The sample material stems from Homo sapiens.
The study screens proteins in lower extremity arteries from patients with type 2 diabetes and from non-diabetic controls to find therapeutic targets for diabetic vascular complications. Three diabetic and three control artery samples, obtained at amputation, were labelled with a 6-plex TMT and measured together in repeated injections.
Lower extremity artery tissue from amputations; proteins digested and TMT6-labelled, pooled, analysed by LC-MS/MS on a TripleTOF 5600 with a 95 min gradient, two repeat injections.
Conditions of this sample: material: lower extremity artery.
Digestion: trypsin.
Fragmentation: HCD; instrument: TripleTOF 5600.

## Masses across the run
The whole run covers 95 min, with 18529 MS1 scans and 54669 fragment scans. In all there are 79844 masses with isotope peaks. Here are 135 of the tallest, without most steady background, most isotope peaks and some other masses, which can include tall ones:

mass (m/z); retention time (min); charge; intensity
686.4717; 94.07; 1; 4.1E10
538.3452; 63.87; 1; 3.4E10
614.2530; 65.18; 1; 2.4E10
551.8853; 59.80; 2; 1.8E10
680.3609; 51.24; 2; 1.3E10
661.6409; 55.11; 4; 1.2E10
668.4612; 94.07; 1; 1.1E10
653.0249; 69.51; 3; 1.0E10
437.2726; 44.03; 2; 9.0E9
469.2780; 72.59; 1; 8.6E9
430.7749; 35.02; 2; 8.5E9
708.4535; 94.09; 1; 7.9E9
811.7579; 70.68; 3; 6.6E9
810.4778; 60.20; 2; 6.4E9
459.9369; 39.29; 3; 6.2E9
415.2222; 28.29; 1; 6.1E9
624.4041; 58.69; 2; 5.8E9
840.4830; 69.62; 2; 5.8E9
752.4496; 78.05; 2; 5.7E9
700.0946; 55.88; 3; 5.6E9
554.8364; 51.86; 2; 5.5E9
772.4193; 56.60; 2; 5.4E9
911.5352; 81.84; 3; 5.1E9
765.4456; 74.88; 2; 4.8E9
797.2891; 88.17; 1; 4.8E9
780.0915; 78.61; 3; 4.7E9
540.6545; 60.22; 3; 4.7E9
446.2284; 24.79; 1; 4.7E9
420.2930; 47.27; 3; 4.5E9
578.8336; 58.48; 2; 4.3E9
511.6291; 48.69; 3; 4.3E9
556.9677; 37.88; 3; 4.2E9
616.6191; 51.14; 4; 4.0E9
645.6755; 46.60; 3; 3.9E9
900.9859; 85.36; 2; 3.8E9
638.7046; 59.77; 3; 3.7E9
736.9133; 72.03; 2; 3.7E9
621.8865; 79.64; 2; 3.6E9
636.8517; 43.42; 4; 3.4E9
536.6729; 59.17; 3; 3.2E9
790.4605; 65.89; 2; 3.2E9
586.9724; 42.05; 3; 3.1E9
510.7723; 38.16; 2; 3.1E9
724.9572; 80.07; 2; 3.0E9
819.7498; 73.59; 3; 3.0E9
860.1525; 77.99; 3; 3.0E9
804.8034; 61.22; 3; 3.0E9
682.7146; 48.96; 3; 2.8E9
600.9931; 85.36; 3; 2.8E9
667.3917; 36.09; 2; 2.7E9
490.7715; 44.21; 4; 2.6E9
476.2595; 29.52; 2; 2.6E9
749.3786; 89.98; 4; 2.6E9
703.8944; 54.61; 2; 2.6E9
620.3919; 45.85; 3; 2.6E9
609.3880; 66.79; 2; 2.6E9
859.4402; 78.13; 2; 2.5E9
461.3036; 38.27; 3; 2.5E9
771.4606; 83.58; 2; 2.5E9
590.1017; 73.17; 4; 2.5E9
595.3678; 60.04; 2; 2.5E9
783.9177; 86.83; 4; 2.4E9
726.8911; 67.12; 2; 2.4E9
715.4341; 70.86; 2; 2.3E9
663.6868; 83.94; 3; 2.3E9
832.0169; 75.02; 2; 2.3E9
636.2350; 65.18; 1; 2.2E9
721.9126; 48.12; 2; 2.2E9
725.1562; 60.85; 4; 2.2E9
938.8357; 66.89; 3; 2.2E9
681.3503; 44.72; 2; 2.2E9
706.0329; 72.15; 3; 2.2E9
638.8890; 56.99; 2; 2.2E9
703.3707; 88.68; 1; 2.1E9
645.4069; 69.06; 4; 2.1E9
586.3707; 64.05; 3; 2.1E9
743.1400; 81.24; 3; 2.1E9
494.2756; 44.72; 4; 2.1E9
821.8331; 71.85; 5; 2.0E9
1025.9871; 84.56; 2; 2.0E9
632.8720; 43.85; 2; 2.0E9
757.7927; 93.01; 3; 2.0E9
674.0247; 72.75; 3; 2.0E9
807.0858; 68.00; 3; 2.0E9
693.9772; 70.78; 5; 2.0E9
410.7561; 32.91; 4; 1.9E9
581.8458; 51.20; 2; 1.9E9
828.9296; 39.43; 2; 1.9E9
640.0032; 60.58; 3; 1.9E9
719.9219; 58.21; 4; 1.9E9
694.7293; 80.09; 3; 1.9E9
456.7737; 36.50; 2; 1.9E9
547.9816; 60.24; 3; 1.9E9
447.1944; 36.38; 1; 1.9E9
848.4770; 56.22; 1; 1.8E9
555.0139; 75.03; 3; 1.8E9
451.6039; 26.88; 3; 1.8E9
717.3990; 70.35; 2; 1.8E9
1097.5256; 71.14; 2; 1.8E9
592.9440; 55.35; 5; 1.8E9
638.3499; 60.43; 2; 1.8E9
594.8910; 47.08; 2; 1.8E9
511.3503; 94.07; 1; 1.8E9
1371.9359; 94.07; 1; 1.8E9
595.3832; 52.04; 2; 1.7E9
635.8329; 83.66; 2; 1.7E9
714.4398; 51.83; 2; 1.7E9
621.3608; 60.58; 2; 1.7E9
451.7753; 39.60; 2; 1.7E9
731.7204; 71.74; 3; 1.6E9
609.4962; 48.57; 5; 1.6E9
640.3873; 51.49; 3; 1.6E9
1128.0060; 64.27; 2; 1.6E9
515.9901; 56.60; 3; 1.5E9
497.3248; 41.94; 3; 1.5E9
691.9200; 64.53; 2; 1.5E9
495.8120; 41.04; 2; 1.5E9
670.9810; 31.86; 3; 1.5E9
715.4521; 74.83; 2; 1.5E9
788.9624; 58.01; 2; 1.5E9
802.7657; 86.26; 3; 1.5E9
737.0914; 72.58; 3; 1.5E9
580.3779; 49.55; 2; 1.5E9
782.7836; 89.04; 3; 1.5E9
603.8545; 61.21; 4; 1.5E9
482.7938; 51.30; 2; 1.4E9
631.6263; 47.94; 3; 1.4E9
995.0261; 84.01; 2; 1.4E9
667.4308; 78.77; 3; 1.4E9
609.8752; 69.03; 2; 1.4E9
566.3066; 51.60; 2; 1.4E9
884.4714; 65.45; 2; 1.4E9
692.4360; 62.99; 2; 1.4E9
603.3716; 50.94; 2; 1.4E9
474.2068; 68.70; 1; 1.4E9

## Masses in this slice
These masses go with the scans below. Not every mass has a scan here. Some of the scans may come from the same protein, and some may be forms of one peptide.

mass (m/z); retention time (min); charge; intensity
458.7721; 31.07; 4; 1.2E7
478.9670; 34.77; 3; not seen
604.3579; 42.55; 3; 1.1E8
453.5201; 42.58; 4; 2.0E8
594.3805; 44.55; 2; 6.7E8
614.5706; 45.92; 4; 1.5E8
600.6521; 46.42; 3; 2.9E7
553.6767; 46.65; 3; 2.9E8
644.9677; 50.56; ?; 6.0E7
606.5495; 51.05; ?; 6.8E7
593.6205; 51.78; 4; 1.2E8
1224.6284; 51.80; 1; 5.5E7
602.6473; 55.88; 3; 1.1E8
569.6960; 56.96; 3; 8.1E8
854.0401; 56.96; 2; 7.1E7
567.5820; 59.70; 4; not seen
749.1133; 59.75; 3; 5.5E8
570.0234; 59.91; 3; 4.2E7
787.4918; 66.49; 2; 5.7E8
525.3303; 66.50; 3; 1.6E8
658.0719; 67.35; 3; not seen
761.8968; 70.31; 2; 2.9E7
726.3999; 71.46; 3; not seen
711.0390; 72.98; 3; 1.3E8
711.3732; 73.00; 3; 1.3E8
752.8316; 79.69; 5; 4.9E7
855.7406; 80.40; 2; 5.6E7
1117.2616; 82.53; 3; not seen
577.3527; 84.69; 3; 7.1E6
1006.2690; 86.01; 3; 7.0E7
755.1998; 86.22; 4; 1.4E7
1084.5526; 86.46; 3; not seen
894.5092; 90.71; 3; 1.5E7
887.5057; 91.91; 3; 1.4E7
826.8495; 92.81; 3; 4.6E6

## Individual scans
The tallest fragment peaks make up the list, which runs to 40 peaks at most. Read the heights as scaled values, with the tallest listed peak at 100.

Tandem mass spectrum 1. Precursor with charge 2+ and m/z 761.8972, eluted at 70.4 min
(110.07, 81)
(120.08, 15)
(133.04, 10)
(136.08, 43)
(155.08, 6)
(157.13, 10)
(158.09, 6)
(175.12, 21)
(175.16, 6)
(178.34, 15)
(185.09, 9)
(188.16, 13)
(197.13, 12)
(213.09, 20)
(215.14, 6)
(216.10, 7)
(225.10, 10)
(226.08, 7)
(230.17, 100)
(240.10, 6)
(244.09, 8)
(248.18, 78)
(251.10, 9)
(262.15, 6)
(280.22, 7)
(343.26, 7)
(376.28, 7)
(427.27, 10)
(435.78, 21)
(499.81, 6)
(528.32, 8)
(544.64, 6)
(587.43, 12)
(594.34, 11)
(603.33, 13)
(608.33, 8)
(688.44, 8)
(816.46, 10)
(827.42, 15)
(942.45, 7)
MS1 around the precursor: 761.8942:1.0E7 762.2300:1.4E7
Shortlist: not identified

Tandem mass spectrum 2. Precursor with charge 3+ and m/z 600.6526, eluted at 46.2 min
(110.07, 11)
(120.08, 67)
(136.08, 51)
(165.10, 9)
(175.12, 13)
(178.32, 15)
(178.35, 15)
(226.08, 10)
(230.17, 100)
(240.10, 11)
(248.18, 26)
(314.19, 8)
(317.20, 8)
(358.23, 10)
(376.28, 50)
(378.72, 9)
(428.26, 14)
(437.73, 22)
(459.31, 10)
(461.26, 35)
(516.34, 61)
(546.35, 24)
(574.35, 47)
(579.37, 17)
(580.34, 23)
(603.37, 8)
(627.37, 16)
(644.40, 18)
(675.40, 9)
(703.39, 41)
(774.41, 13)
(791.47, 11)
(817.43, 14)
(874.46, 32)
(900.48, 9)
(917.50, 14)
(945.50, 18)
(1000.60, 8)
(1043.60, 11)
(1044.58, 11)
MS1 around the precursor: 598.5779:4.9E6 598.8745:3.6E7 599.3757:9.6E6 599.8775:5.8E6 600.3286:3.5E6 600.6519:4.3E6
Shortlist:
#1 (tmt)-SSGIENGAFQGM(ox)K(tmt), 0.99
Interpreted peaks:
- cleaved tag, 230.17
- immonium F, 120.08
- y3-CH4SO, 516.34
- y1, 376.28
- b4, 574.35
- b5, 703.39
- b3, 461.26
- b7, 874.46
- a4, 546.35
- y3, 580.34
- b8, 945.50
- y4-CH4SO, 644.40
- a8, 917.50
- b6, 817.43
- y5-CH4SO, 791.47
- y2-CH4SO, 459.31
- parent²⁺, 900.48
- a5, 675.40
- b1, 317.20

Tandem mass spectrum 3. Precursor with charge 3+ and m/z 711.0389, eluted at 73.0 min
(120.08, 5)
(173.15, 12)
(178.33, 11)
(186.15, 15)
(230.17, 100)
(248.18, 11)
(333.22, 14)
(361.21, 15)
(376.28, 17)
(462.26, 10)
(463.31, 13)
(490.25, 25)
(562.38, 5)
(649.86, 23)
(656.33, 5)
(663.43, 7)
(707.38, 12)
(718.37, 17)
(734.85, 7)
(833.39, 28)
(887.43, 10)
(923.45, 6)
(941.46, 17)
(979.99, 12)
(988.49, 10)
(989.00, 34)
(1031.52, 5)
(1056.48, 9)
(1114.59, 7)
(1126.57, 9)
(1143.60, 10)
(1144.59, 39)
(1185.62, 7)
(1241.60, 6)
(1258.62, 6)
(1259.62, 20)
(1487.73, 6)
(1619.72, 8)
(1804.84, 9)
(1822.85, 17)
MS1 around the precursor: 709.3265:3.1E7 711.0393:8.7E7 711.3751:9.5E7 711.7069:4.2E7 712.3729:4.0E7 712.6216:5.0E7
Shortlist:
#1 (tmt)-MEIDQC(cam)LLESLPLGQR, 0.60
Interpreted peaks:
- cleaved tag, 230.17
- b2, 490.25
- b4, 718.37
- b1, 361.21
- a1, 333.22
- y12²⁺, 707.38
- a2, 462.26

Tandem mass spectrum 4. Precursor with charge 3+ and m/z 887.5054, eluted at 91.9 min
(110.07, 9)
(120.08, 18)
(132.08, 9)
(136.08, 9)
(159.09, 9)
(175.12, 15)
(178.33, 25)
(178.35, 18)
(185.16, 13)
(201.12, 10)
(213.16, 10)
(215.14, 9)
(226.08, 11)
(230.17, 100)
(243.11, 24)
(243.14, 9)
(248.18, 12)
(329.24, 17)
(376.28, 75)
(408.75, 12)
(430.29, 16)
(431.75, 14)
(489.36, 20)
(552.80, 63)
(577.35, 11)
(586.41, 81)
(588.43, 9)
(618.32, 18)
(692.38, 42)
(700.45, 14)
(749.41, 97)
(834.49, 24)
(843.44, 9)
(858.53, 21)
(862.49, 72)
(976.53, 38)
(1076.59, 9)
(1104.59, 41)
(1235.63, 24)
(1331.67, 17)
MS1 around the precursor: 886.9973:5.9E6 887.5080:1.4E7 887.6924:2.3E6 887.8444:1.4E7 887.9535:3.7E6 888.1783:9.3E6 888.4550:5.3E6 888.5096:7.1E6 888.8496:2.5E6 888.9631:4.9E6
Shortlist:
#1 (tmt)-VTFN(deam)GLNQMIVIELGTNPLK(tmt), 0.90
Interpreted peaks:
- cleaved tag, 230.17
- b5, 749.41
- y3, 586.41
- y1, 376.28
- b6, 862.49
- b4, 692.38
- b8, 1104.59
- b7, 976.53
- b9, 1235.63
- y13-NH3²⁺, 834.49
- internal-NQ, 243.11
- y6, 858.53
- y2, 489.36
- immonium F, 120.08
- b1, 329.24
- b2, 430.29
- y4, 700.45
- internal-IV-CO, 185.16
- b3, 577.35
- internal-IV, 213.16
- internal-IE-CO, 215.14
- internal-IE, 243.14
- a8, 1076.59

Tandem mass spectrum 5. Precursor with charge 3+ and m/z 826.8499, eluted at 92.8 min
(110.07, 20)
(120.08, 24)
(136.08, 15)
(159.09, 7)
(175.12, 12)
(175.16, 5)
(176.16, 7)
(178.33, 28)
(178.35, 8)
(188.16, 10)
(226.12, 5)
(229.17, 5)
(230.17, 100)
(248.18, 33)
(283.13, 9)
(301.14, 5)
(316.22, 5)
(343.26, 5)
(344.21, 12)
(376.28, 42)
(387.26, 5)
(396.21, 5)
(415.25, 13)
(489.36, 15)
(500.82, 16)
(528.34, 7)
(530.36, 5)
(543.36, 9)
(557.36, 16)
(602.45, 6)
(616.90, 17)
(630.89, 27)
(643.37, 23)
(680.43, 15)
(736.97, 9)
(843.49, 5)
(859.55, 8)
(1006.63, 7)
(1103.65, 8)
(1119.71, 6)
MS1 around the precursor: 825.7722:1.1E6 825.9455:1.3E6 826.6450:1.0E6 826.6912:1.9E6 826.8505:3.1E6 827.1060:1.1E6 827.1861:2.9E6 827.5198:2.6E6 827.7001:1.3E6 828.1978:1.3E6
Shortlist:
#1 (tmt)-NAIDK(tmt)LFVLFGAEILK(tmt), 0.99
Interpreted peaks:
- cleaved tag, 230.17
- y1, 376.28
- b7²⁺, 630.89
- immonium F, 120.08
- b4, 643.37
- b6²⁺, 557.36
- b5²⁺, 500.82
- b8²⁺, 680.43
- y2, 489.36
- b2, 415.25
- b1, 344.21
- b9²⁺, 736.97
- y6, 859.55
- y7, 1006.63
- b3, 528.34
- y8, 1119.71
- y3, 602.45
- a1, 316.22
- a2, 387.26

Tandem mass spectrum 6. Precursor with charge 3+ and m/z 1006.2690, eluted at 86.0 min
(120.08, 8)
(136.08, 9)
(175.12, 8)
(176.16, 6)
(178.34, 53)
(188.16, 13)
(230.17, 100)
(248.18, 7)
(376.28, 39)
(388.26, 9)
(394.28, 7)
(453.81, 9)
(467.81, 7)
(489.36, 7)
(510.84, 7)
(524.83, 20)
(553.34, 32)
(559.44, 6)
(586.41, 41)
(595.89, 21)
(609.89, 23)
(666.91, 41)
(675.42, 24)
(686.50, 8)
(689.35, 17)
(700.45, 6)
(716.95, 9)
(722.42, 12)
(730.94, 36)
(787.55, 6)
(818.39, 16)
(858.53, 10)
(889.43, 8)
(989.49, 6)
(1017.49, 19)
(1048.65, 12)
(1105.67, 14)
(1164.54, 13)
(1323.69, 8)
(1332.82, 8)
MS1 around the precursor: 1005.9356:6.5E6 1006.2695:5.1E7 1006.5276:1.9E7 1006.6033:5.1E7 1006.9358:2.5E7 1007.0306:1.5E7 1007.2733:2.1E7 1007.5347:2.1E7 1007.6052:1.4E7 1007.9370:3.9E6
Compared with scan 4, the neutral mass is about 356.29 Da heavier. Recurring here: scan 4's y1, y2, y3 and y6. Moved by the same mass: that scan's b4 to 1048.65 (b5 here), b5 to 1105.67 (b6 here), b7 to 1332.82 (b8 here).
Shortlist:
#1 (tmt)-K(tmt)VTFNGLNQMIVIELGTNPLK(tmt), 0.99
Interpreted peaks:
- cleaved tag, 230.17
- b8²⁺, 666.91
- y3, 586.41
- y1, 376.28
- b9²⁺, 730.94
- b6²⁺, 553.34
- b7²⁺, 609.89
- b5²⁺, 524.83
- b6, 1105.67
- b9-NH3²⁺, 722.42
- b5, 1048.65
- y6, 858.53
- b2, 686.50
- b8, 1332.82
- immonium F, 120.08
- b3²⁺, 394.28
- b4²⁺, 467.81
- y2, 489.36
- b3, 787.55
- a1, 559.44
Apparently also in the isolation window: (tmt)-WGTDEAQFIYILGNR/2 at m/z 1006.53, with y1 175.12, b4 689.35, b5 818.39, b6 889.43, b7 1017.49

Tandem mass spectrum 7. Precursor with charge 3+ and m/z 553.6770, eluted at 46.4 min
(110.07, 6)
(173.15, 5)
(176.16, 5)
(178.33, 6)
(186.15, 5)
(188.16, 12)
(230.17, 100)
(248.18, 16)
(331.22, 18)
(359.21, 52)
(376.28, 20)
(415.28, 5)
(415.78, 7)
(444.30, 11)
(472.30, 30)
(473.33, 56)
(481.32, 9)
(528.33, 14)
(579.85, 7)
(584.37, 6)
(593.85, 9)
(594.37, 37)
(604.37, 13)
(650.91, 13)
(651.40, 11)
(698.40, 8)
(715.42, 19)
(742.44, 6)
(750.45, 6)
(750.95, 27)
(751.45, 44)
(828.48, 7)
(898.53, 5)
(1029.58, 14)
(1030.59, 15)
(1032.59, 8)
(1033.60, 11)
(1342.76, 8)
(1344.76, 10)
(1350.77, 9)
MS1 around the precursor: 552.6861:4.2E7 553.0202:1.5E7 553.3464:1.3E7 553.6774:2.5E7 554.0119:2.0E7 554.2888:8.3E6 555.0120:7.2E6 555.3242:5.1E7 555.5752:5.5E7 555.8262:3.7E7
Shortlist:
#1 (tmt)-ELPEK(tmt)MPK(tmt), 0.99
Interpreted peaks:
- cleaved tag, 230.17
- y2, 473.33
- b1, 359.21
- y6²⁺, 594.37
- b2, 472.30
- y1, 376.28
- a1, 331.22
- b5²⁺, 528.33
- y3, 604.37
- y7²⁺, 650.91
- a2, 444.30
- b6²⁺, 593.85
- y4²⁺, 481.32
- b4, 698.40

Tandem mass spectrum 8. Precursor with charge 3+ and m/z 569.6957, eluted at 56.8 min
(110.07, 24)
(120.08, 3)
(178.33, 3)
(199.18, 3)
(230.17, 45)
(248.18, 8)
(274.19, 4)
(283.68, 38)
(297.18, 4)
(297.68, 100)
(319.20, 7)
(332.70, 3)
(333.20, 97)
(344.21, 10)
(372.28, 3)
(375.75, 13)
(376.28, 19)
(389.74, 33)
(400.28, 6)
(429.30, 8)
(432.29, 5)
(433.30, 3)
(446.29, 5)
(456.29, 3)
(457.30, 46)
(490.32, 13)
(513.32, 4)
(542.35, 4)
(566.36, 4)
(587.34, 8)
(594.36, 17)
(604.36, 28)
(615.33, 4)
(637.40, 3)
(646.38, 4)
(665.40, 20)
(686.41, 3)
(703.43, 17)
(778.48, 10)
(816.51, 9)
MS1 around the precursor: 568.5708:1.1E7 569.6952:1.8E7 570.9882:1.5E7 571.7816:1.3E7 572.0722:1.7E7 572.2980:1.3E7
Shortlist:
#1 (tmt)-NLHALILVNNK(tmt), 0.99
Interpreted peaks:
- b3²⁺, 297.68
- b4²⁺, 333.20
- b2, 457.30
- cleaved tag, 230.17
- b5²⁺, 389.74
- y3, 604.36
- immonium H, 110.07
- b4, 665.40
- y1, 376.28
- y4, 703.43
- b3, 594.36
- y2, 490.32
- b1, 344.21
- b5, 778.48
- y5, 816.51
- a2, 429.30
- y3-NH3, 587.34
- b6²⁺, 446.29
- a3, 566.36
- y4-NH3, 686.41
- a4, 637.40

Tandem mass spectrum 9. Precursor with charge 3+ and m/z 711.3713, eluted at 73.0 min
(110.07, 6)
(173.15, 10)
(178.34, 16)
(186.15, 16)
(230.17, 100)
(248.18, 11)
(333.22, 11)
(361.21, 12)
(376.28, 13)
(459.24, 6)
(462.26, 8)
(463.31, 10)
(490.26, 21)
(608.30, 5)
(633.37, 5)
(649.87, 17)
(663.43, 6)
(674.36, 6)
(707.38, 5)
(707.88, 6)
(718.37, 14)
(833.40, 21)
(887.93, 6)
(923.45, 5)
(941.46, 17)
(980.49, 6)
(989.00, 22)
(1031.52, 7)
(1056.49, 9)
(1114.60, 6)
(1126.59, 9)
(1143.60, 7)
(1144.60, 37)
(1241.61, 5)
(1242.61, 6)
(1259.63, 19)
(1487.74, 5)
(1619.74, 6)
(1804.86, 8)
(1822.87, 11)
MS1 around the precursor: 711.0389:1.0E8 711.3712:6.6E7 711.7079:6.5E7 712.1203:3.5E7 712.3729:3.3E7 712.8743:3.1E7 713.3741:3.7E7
Shortlist: unknown

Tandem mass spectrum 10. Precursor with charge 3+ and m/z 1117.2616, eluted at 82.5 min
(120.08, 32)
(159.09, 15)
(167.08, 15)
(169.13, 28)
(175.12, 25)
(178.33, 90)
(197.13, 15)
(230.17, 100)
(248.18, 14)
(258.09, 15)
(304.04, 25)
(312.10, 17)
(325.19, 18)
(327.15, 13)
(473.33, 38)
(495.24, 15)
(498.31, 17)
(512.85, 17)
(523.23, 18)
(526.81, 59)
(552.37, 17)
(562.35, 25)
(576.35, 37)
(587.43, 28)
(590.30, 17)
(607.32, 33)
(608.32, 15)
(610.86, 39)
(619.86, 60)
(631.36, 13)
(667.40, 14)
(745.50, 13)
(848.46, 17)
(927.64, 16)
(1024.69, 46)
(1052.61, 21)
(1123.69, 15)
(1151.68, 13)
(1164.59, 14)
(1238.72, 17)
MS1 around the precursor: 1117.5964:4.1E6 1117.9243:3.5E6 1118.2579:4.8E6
Shortlist:
#1 (tmt)-K(tmt)ASYSGVSLFSNPVQYWEIQPSTFR, 0.90
Interpreted peaks:
- cleaved tag, 230.17
- b8²⁺, 619.86
- b6²⁺, 526.81
- b8-H2O²⁺, 610.86
- b7²⁺, 576.35
- y5, 607.32
- immonium F, 120.08
- internal-PV-CO, 169.13
- b1, 587.43
- y1, 175.12
- b6, 1052.61
- internal-PVQ, 325.19
- b8, 1238.72
- y7, 848.46
- b5²⁺, 498.31
- y5-NH3, 590.30
- immonium W, 159.09
- internal-PV, 197.13
- a7, 1123.69
- b9-H2O²⁺, 667.40
- b3, 745.50
- b7, 1151.68

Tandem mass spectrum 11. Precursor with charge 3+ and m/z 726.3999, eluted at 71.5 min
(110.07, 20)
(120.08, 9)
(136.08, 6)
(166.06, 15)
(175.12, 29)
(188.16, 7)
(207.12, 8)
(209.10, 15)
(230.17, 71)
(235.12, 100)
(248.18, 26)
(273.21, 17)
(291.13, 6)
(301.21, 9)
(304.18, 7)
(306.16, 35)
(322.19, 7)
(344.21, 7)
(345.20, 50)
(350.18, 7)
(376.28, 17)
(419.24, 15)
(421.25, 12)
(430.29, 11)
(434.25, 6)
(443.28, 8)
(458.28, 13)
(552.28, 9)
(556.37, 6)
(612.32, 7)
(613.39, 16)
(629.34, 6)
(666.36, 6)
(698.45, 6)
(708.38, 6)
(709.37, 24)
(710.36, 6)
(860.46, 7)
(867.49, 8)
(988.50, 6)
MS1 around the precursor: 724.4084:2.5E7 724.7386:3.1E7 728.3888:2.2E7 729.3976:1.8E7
Shortlist: no confident match

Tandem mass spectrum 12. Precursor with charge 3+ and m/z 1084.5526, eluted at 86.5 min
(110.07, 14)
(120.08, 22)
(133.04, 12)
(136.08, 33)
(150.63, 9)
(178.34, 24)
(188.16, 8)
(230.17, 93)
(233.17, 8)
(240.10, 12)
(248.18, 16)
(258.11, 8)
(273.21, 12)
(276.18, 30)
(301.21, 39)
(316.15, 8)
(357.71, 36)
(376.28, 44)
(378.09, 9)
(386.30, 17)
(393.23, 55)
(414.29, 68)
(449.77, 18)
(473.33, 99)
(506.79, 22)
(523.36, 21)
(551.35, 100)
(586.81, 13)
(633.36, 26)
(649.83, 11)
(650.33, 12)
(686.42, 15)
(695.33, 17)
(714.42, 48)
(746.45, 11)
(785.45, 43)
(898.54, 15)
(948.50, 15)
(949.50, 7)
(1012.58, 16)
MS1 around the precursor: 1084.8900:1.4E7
Shortlist:
#1 (tmt)-AIHYALNC(cam)C(cam)GLAGGVEQFISDIC(cam)PK(tmt), 0.99
Interpreted peaks:
- b3, 551.35
- y2, 473.33
- cleaved tag, 230.17
- b2, 414.29
- b5²⁺, 393.23
- b4, 714.42
- y1, 376.28
- b5, 785.45
- b1, 301.21
- b4²⁺, 357.71
- immonium Y, 136.08
- b3²⁺, 276.18
- y3, 633.36
- b7²⁺, 506.79
- immonium F, 120.08
- a3, 523.36
- b6²⁺, 449.77
- a2, 386.30
- b10²⁺, 695.33
- b7, 1012.58
- y6, 948.50
- a4, 686.42
- b6, 898.54
- immonium H, 110.07
- b8²⁺, 586.81
- internal-EQ-H2O, 240.10
- a1, 273.21
- immonium C(cam), 133.04
- y4, 746.45
- internal-C(cam)C(cam)G, 378.09
- internal-EQ, 258.11
- internal-ISD, 316.15

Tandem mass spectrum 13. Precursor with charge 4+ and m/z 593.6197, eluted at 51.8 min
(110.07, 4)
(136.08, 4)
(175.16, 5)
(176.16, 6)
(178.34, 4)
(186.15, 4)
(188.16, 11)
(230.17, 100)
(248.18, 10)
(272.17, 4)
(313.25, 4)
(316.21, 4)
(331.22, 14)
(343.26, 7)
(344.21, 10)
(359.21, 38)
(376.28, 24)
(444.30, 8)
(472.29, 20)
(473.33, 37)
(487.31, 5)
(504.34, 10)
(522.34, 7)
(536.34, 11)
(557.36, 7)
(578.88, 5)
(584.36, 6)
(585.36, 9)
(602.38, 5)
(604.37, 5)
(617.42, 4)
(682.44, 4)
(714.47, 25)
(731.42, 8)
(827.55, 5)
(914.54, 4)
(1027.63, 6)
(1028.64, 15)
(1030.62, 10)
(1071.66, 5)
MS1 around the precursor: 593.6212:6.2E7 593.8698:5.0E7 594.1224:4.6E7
Against scan 7, the neutral mass is about 712.44 Da heavier. Recurring here: scan 7's y1, y2 and y3. Moved by the same mass: that scan's b1 to 1071.66 (b5 here).
Shortlist:
#1 (tmt)-NQLK(tmt)ELPEK(tmt)MPK(tmt), 0.99
Interpreted peaks:
- cleaved tag, 230.17
- y2, 473.33
- y1, 376.28
- b5²⁺, 536.34
- b1, 344.21
- b3, 585.36
- b6-NH3²⁺, 584.36
- y3, 604.37
- b5, 1071.66

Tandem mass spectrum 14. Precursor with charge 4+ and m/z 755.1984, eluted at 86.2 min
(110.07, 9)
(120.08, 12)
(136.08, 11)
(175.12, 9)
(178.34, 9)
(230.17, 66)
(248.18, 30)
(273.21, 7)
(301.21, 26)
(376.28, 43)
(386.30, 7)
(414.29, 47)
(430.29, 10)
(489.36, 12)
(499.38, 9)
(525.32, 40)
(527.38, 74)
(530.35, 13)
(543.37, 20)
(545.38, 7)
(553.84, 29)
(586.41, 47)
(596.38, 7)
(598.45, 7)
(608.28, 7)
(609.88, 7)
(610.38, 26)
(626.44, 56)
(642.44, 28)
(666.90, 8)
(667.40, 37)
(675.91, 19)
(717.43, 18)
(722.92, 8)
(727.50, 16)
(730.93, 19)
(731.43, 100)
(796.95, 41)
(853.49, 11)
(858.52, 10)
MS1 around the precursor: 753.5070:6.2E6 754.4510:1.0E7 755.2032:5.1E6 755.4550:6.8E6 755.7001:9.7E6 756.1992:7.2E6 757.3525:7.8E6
Against scan 6, the neutral mass is about 0.98 Da heavier. Recurring here: scan 6's y1, y2, y3 and y6. Moved by the same mass, divided by the ion's charge: that scan's b5²⁺ to 525.32, b6²⁺ to 553.84, b7²⁺ to 610.38, b8²⁺ to 667.40, b9²⁺ to 731.43.
Shortlist:
#1 (tmt)-K(tmt)VTFN(deam)GLNQMIVIELGTNPLK(tmt), 0.95
Interpreted peaks:
- b9²⁺, 731.43
- cleaved tag, 230.17
- y3, 586.41
- y1, 376.28
- b10²⁺, 796.95
- b5²⁺, 525.32
- b8²⁺, 667.40
- b6²⁺, 553.84
- b7²⁺, 610.38
- immonium F, 120.08
- y2, 489.36
- b11²⁺, 853.49
- y6, 858.52
- b9-NH3²⁺, 722.92

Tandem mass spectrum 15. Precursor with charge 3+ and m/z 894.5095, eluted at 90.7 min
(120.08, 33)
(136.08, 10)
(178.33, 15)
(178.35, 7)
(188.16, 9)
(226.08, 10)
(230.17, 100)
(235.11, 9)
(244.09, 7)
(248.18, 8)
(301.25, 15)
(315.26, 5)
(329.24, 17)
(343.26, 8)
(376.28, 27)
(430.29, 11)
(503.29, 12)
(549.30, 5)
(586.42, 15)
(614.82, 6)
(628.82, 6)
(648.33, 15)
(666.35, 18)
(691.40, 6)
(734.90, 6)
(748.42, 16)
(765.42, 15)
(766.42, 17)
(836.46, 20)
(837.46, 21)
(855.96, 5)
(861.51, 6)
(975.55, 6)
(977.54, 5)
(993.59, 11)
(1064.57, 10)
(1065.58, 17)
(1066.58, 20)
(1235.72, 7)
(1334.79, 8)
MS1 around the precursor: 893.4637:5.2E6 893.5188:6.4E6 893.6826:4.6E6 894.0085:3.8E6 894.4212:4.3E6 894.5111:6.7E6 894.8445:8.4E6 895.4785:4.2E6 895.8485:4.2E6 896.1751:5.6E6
Relative to scan 4, this peptide measures about 21.01 Da heavier. Shared peaks include scan 4's b1, b2, y1 and y3.
Shortlist:
#1 (tmt)-VTFNGLNQMIVIELGTNPLK(tmt) with a sodium ion in place of a proton (+21.982 Da) (unlocalised), 0.90
Interpreted peaks:
- cleaved tag, 230.17
- immonium F, 120.08
- y1, 376.28
- b1, 329.24
- b5, 748.42
- a1, 301.25
- y3, 586.42
- b2, 430.29
- y10, 1334.79
- y9, 1235.72
- b7, 975.55
- b4, 691.40
- b6, 861.51

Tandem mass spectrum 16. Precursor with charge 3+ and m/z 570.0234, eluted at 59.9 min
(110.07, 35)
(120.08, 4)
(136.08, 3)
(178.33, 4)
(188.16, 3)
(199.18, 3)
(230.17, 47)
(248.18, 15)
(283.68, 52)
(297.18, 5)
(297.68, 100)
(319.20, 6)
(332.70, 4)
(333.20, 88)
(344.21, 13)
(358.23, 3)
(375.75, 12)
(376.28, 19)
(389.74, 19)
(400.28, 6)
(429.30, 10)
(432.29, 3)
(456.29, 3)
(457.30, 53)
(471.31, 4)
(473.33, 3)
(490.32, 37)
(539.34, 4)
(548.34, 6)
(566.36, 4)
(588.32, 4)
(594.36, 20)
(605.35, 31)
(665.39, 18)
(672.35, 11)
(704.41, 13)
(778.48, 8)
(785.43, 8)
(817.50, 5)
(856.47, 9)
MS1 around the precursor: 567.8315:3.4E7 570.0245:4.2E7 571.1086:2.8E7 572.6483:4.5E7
Compared with scan 8, the neutral mass is about 0.98 Da heavier. The peaks in common include scan 8's b3, b3²⁺, b4, b4²⁺, b5, b5²⁺, y1 and y2. Moved by the same mass: scan 8's y3 to 605.35, y4 to 704.41, y5 to 817.50.
Shortlist:
#1 (tmt)-NLHALILVN(deam)NK(tmt), 0.99
Interpreted peaks:
- b3²⁺, 297.68
- b4²⁺, 333.20
- b2, 457.30
- cleaved tag, 230.17
- y2, 490.32
- immonium H, 110.07
- y3, 605.35
- b3, 594.36
- b5²⁺, 389.74
- y1, 376.28
- b4, 665.39
- b1, 344.21
- y4, 704.41
- a2, 429.30
- b5, 778.48
- y5, 817.50
- a3, 566.36
- y3-NH3, 588.32

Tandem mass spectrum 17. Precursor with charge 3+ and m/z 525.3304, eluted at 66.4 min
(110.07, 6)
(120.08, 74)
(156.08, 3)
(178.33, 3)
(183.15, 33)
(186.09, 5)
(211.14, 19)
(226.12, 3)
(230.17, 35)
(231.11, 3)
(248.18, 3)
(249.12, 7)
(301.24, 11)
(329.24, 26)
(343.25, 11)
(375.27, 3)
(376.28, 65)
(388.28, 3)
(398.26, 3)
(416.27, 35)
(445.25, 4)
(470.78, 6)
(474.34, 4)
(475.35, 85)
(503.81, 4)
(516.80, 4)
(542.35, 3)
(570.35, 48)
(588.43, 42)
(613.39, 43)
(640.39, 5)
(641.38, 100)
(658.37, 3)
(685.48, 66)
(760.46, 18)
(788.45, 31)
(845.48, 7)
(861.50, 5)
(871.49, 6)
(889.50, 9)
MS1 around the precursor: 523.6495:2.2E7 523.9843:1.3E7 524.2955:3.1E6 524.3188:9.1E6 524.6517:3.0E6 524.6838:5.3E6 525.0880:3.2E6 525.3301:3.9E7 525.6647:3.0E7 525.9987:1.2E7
Shortlist:
#1 (tmt)-VSPGAFTPLVK(tmt), 0.99
Interpreted peaks:
- b5, 641.38
- y2, 475.35
- immonium F, 120.08
- y4, 685.48
- y1, 376.28
- b4, 570.35
- a5, 613.39
- y3, 588.43
- cleaved tag, 230.17
- b2, 416.27
- internal-PL-CO, 183.15
- b6, 788.45
- b1, 329.24
- internal-PL, 211.14
- a6, 760.46
- a1, 301.24
- y4²⁺, 343.25
- b7, 889.50
- internal-FT, 249.12
- b7-H2O, 871.49
- a7, 861.50
- a4, 542.35
- b2-H2O, 398.26
- a2, 388.28
- internal-PGA, 226.12
- internal-FT-H2O, 231.11

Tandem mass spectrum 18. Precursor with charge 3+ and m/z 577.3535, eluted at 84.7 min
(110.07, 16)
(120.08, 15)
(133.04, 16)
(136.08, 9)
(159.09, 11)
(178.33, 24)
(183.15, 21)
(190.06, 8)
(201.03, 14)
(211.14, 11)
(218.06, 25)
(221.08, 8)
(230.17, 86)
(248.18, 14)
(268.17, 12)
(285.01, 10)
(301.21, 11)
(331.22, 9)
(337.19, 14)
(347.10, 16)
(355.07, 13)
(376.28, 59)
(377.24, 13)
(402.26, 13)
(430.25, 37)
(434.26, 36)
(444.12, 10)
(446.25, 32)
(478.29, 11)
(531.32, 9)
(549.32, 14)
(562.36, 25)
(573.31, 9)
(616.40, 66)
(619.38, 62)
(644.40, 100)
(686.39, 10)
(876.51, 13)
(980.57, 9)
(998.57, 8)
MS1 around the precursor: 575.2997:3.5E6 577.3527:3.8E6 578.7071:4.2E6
Shortlist:
#1 (tmt)-FGPIPLGSLGWK(tmt), 0.99
Interpreted peaks:
- b4, 644.40
- cleaved tag, 230.17
- a4, 616.40
- y3, 619.38
- y1, 376.28
- y6-NH3²⁺, 430.25
- b2, 434.26
- y2, 562.36
- internal-PI-CO, 183.15
- immonium F, 120.08
- b1, 377.24
- y6, 876.51
- internal-GPI, 268.17
- immonium W, 159.09
- internal-PI, 211.14
- b8-H2O, 980.57
- b3, 531.32

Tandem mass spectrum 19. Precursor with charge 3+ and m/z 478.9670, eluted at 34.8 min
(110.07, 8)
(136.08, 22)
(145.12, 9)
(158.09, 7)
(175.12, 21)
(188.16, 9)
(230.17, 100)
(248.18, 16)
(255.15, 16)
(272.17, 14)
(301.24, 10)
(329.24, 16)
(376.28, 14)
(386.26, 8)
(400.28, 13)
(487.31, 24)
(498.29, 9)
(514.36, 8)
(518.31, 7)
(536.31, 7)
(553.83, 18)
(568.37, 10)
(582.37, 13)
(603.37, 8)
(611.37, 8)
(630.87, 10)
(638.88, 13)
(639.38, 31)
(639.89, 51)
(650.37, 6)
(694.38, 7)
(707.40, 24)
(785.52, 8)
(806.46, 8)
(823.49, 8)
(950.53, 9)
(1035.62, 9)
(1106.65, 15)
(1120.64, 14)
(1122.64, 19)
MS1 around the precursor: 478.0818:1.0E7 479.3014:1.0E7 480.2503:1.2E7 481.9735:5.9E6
Shortlist:
#1 (tmt)-VASYGVK(tmt)PR, 0.99
Interpreted peaks:
- cleaved tag, 230.17
- b5, 707.40
- b3, 487.31
- immonium Y, 136.08
- y1, 175.12
- y8²⁺, 553.83
- b1, 329.24
- y2-NH3, 255.15
- y8, 1106.65
- y2, 272.17
- b2, 400.28
- b7²⁺, 582.37
- a1, 301.24
- y7, 1035.62
- internal-GVK(tmt), 514.36
- b6, 806.46
- y5, 785.52
- y1-NH3, 158.09
- y7²⁺, 518.31
- b4, 650.37

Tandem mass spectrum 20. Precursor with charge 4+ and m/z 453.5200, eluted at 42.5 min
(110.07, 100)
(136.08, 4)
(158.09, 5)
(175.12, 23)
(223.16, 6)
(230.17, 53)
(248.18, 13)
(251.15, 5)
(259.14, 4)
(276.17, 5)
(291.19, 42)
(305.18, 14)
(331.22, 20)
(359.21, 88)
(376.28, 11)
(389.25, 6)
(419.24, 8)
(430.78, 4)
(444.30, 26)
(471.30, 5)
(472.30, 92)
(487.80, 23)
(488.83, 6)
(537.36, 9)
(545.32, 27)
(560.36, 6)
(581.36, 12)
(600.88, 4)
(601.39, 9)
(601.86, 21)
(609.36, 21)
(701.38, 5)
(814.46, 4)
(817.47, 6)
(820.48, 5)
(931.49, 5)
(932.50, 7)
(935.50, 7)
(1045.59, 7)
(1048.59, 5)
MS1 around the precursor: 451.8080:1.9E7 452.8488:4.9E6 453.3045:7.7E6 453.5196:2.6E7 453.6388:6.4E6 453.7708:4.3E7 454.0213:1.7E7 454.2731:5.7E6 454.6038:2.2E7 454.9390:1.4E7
Shortlist:
#1 (tmt)-ELHLDNNK(tmt)LTR, 0.99
Interpreted peaks:
- immonium H, 110.07
- b2, 472.30
- b1, 359.21
- cleaved tag, 230.17
- y7²⁺, 545.32
- a2, 444.30
- y1, 175.12
- y6²⁺, 487.80
- b3, 609.36
- y8²⁺, 601.86
- a1, 331.22
- b3²⁺, 305.18
- a3, 581.36
- b5²⁺, 419.24
- y3, 389.25
- internal-LH-CO, 223.16
- internal-DNNK(tmt), 701.38
- internal-LH, 251.15
- y1-NH3, 158.09
- y2, 276.17
- y5²⁺, 430.78
- y2-NH3, 259.14

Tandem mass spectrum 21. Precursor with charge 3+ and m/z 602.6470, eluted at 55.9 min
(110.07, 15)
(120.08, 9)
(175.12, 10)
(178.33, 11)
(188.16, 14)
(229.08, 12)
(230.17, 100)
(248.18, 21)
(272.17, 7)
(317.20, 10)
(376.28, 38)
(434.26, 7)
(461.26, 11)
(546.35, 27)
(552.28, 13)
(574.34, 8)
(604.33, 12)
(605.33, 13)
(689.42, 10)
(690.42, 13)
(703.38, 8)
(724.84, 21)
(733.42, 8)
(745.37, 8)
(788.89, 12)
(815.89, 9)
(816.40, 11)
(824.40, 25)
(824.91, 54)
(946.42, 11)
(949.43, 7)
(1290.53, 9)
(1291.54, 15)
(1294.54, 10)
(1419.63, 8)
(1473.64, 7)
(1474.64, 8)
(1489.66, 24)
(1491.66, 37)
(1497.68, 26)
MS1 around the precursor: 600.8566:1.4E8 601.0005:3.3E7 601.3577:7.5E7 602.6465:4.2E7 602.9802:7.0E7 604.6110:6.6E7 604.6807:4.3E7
Shortlist: no reliable match

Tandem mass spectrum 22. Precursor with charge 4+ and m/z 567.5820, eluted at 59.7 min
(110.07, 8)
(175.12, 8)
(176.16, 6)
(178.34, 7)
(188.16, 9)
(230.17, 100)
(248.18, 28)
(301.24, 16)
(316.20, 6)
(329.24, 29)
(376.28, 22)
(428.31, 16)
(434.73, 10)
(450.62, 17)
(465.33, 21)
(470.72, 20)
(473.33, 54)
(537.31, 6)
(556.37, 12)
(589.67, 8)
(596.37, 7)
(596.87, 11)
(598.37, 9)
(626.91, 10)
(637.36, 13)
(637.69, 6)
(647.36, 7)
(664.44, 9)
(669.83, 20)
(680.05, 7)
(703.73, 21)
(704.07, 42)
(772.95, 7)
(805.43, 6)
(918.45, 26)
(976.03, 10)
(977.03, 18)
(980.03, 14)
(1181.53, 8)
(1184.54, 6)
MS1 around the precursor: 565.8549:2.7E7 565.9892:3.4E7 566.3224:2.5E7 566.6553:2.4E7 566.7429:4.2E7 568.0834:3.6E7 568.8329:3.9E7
Shortlist:
#1 (tmt)-VVQC(cam)SDLGLDK(tmt)VPK(tmt) with a sodium ion in place of a proton (+21.982 Da); the site is not settled, 0.90
Interpreted peaks:
- cleaved tag, 230.17
- y2, 473.33
- b1, 329.24
- y1, 376.28
- y4²⁺, 465.33
- a1, 301.24
- b2, 428.31
- b3, 556.37
- y8²⁺, 664.44

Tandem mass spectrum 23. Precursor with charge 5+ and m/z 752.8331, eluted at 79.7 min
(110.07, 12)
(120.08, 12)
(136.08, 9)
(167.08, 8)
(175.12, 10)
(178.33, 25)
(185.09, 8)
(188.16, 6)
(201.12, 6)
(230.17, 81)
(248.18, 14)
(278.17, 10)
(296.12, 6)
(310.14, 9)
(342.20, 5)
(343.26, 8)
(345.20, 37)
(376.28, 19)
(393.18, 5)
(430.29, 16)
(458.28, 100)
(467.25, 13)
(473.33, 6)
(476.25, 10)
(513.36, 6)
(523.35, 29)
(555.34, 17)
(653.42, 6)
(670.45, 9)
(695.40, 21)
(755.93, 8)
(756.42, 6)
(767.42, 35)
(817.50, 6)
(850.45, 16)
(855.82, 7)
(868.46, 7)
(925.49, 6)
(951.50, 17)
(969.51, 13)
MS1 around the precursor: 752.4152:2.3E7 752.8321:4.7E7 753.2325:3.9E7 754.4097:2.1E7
Shortlist:
#1 (tmt)-DLPPDTTLLDLQNNK(tmt)ITEIK(tmt)DGDFK(tmt), 0.90
Interpreted peaks:
- b2, 458.28
- cleaved tag, 230.17
- b1, 345.20
- b5, 767.42
- y2, 523.35
- y4, 695.40
- y1, 376.28
- b7-H2O, 951.50
- b3, 555.34
- b6-H2O, 850.45
- a2, 430.29
- b7, 969.51
- immonium F, 120.08
- internal-PPD, 310.14
- y9²⁺, 755.93
- y16³⁺, 855.82
- b6, 868.46
- internal-LLD, 342.20

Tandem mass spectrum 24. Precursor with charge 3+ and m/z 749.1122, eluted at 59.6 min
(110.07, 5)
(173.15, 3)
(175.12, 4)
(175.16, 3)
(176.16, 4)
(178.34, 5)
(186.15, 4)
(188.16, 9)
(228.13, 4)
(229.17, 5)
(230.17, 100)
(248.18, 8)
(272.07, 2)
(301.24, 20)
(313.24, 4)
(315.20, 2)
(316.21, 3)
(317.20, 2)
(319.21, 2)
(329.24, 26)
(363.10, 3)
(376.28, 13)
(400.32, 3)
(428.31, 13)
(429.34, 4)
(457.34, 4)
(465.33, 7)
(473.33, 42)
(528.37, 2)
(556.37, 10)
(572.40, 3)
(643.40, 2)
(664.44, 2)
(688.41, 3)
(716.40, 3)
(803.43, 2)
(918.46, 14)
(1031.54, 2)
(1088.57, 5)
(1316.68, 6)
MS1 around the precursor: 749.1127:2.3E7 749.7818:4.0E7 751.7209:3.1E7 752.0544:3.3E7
Against scan 22, this peptide measures about 21.98 Da lighter. Shared peaks include that scan's b1, b2, b3, y1, y2, y4²⁺ and y8²⁺.
Shortlist:
#1 (tmt)-VVQC(cam)SDLGLDK(tmt)VPK(tmt), 0.99
Interpreted peaks:
- cleaved tag, 230.17
- y2, 473.33
- b1, 329.24
- a1, 301.24
- b6, 918.46
- b2, 428.31
- y1, 376.28
- b3, 556.37
- y4²⁺, 465.33
- b10, 1316.68
- b8, 1088.57
- internal-K(tmt)V-CO, 429.34
- internal-K(tmt)V, 457.34
- internal-VQ, 228.13
- y3, 572.40
- internal-C(cam)SD, 363.10
- b4, 716.40
- a4, 688.41
- a2, 400.32
- internal-GLDK(tmt), 643.40
- a3, 528.37
- y8²⁺, 664.44
- b7, 1031.54
- b5, 803.43

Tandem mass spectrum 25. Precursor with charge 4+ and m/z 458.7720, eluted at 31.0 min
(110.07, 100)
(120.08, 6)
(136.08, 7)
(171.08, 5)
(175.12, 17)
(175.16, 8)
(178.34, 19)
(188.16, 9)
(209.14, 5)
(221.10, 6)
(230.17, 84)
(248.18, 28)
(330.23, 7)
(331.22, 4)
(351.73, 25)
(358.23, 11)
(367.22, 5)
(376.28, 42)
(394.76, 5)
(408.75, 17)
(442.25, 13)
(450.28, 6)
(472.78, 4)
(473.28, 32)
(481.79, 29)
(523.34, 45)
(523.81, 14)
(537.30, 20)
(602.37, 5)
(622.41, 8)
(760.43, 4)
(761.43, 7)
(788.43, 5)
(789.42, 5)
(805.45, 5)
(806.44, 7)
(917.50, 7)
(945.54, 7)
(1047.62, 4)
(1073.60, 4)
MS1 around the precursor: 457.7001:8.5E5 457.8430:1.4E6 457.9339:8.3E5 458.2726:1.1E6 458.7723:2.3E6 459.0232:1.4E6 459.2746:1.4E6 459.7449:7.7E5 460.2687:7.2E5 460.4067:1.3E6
Shortlist:
#1 (tmt)-K(tmt)DNEQHVFK(tmt), 0.99
Interpreted peaks:
- immonium H, 110.07
- cleaved tag, 230.17
- y2, 523.34
- y1, 376.28
- b4²⁺, 473.28
- b2²⁺, 351.73
- b5²⁺, 537.30
- b3²⁺, 408.75
- y3, 622.41
- b4, 945.54
- immonium F, 120.08
- b5, 1073.60

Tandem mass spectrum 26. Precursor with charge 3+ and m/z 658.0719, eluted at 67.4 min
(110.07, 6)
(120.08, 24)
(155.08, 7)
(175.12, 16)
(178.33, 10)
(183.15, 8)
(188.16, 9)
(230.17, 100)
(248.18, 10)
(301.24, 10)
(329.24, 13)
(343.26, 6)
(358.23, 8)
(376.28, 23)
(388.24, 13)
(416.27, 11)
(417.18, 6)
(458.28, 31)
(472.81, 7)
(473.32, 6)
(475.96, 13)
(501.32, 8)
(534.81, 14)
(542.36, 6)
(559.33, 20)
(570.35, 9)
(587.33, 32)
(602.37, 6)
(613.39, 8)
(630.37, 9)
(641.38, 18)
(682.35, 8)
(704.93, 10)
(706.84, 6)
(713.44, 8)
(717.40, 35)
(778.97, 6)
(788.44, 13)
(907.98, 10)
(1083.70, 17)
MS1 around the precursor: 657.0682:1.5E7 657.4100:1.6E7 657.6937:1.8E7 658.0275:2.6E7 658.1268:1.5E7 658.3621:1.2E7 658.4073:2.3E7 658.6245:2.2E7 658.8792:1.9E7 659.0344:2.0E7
Relative to scan 17, this peptide measures about 398.22 Da heavier. The peaks in common include that scan's b1, b2, b4 and b5. Shifted by that mass, divided by the ion's charge: scan 17's y4 to 1083.70 (y7 here), y4²⁺ to 542.36 (y7²⁺ here).
Shortlist:
#1 (tmt)-VSPGAFTPLVK(tmt)LER, 0.99
Interpreted peaks:
- cleaved tag, 230.17
- immonium F, 120.08
- b5, 641.38
- y7, 1083.70
- y1, 175.12
- b1, 329.24
- b2, 416.27
- a1, 301.24
- b4, 570.35
- a5, 613.39
- y7²⁺, 542.36
- y12²⁺, 778.97

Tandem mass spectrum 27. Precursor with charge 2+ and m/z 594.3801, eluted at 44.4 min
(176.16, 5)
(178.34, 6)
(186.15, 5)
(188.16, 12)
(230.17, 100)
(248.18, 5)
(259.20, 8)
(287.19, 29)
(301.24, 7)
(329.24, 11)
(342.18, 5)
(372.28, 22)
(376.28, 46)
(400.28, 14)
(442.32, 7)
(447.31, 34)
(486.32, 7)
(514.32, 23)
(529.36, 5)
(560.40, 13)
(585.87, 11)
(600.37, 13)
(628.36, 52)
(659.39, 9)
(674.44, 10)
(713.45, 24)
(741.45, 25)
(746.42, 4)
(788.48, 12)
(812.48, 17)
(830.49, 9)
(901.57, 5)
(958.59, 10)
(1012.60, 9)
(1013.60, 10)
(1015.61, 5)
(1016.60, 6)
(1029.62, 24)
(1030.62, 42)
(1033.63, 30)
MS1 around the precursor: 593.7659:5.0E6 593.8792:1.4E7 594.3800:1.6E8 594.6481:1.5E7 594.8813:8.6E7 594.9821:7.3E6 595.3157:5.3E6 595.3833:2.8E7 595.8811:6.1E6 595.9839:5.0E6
Shortlist:
#1 (tmt)-GLNNLAK(tmt), 0.99
Interpreted peaks:
- cleaved tag, 230.17
- b4, 628.36
- y1, 376.28
- y2, 447.31
- b1, 287.19
- b5, 741.45
- a5, 713.45
- b3, 514.32
- a2, 372.28
- b6, 812.48
- b2, 400.28
- a4, 600.37
- y3, 560.40
- y5, 788.48
- parent-NH3²⁺, 585.87
- y4, 674.44
- a1, 259.20
- a3, 486.32
- internal-LNN, 342.18
- y6, 901.57

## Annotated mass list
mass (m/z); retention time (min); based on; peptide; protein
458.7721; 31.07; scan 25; (tmt)-K(tmt)DNEQHVFK(tmt); CFB
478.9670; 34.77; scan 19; (tmt)-VASYGVK(tmt)PR; CFB
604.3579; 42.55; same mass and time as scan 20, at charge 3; (tmt)-ELHLDNNK(tmt)LTR; DCN
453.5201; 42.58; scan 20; (tmt)-ELHLDNNK(tmt)LTR; DCN
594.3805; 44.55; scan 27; (tmt)-GLNNLAK(tmt); DCN
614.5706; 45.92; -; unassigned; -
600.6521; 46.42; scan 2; (tmt)-SSGIENGAFQGM(ox)K(tmt); DCN
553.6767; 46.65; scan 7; (tmt)-ELPEK(tmt)MPK(tmt); DCN
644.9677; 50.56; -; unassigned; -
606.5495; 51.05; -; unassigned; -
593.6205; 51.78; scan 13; (tmt)-NQLK(tmt)ELPEK(tmt)MPK(tmt); DCN
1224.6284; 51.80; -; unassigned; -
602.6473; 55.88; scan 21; unassigned; -
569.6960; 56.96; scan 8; (tmt)-NLHALILVNNK(tmt); DCN
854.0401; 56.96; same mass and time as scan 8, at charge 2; (tmt)-NLHALILVNNK(tmt); DCN
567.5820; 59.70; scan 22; (tmt)-VVQC(cam)SDLGLDK(tmt)VPK(tmt), carrying a sodium ion in place of a proton (+21.982 Da) at an undetermined site; DCN
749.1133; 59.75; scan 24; (tmt)-VVQC(cam)SDLGLDK(tmt)VPK(tmt); DCN
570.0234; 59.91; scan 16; (tmt)-NLHALILVN(deam)NK(tmt); DCN
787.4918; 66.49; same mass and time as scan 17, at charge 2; (tmt)-VSPGAFTPLVK(tmt); DCN
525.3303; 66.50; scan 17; (tmt)-VSPGAFTPLVK(tmt); DCN
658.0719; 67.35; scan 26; (tmt)-VSPGAFTPLVK(tmt)LER; DCN
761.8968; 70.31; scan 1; unassigned; -
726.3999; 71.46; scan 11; unassigned; -
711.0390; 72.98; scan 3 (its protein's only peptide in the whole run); (tmt)-MEIDQC(cam)LLESLPLGQR (uncertain); MYO16, if the peptide is right (rests on one peptide)
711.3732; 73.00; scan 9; unassigned; -
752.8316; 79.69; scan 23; (tmt)-DLPPDTTLLDLQNNK(tmt)ITEIK(tmt)DGDFK(tmt); DCN
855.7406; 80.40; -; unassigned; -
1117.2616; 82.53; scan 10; (tmt)-K(tmt)ASYSGVSLFSNPVQYWEIQPSTFR; DCN
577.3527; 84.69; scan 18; (tmt)-FGPIPLGSLGWK(tmt); NDUFA9
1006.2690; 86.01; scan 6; (tmt)-K(tmt)VTFNGLNQMIVIELGTNPLK(tmt); DCN
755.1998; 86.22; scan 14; (tmt)-K(tmt)VTFN(deam)GLNQMIVIELGTNPLK(tmt); DCN
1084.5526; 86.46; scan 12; (tmt)-AIHYALNC(cam)C(cam)GLAGGVEQFISDIC(cam)PK(tmt); CD9
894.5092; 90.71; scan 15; (tmt)-VTFNGLNQMIVIELGTNPLK(tmt) with a sodium ion in place of a proton (+21.982 Da) (unlocalised); DCN
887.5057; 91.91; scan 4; (tmt)-VTFN(deam)GLNQMIVIELGTNPLK(tmt); DCN
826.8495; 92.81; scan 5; (tmt)-NAIDK(tmt)LFVLFGAEILK(tmt); TALDO1

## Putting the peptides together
- Scans 2, 4, 6, 7, 8, 10, 13, 14, 15, 16, 17, 20, 22, 23, 24, 26 and 27: 13 peptides of Decorin (DCN, P07585). These scans cover residues 64-102, 106-116, 120-133, 139-150, 167-200, 243-249, 273-283 and 321-345 of its 359 residues.
- Scans 19 and 25: 2 peptides of Complement factor B (CFB, P00751). These scans cover residues 300-308 and 446-454 of its 764 residues.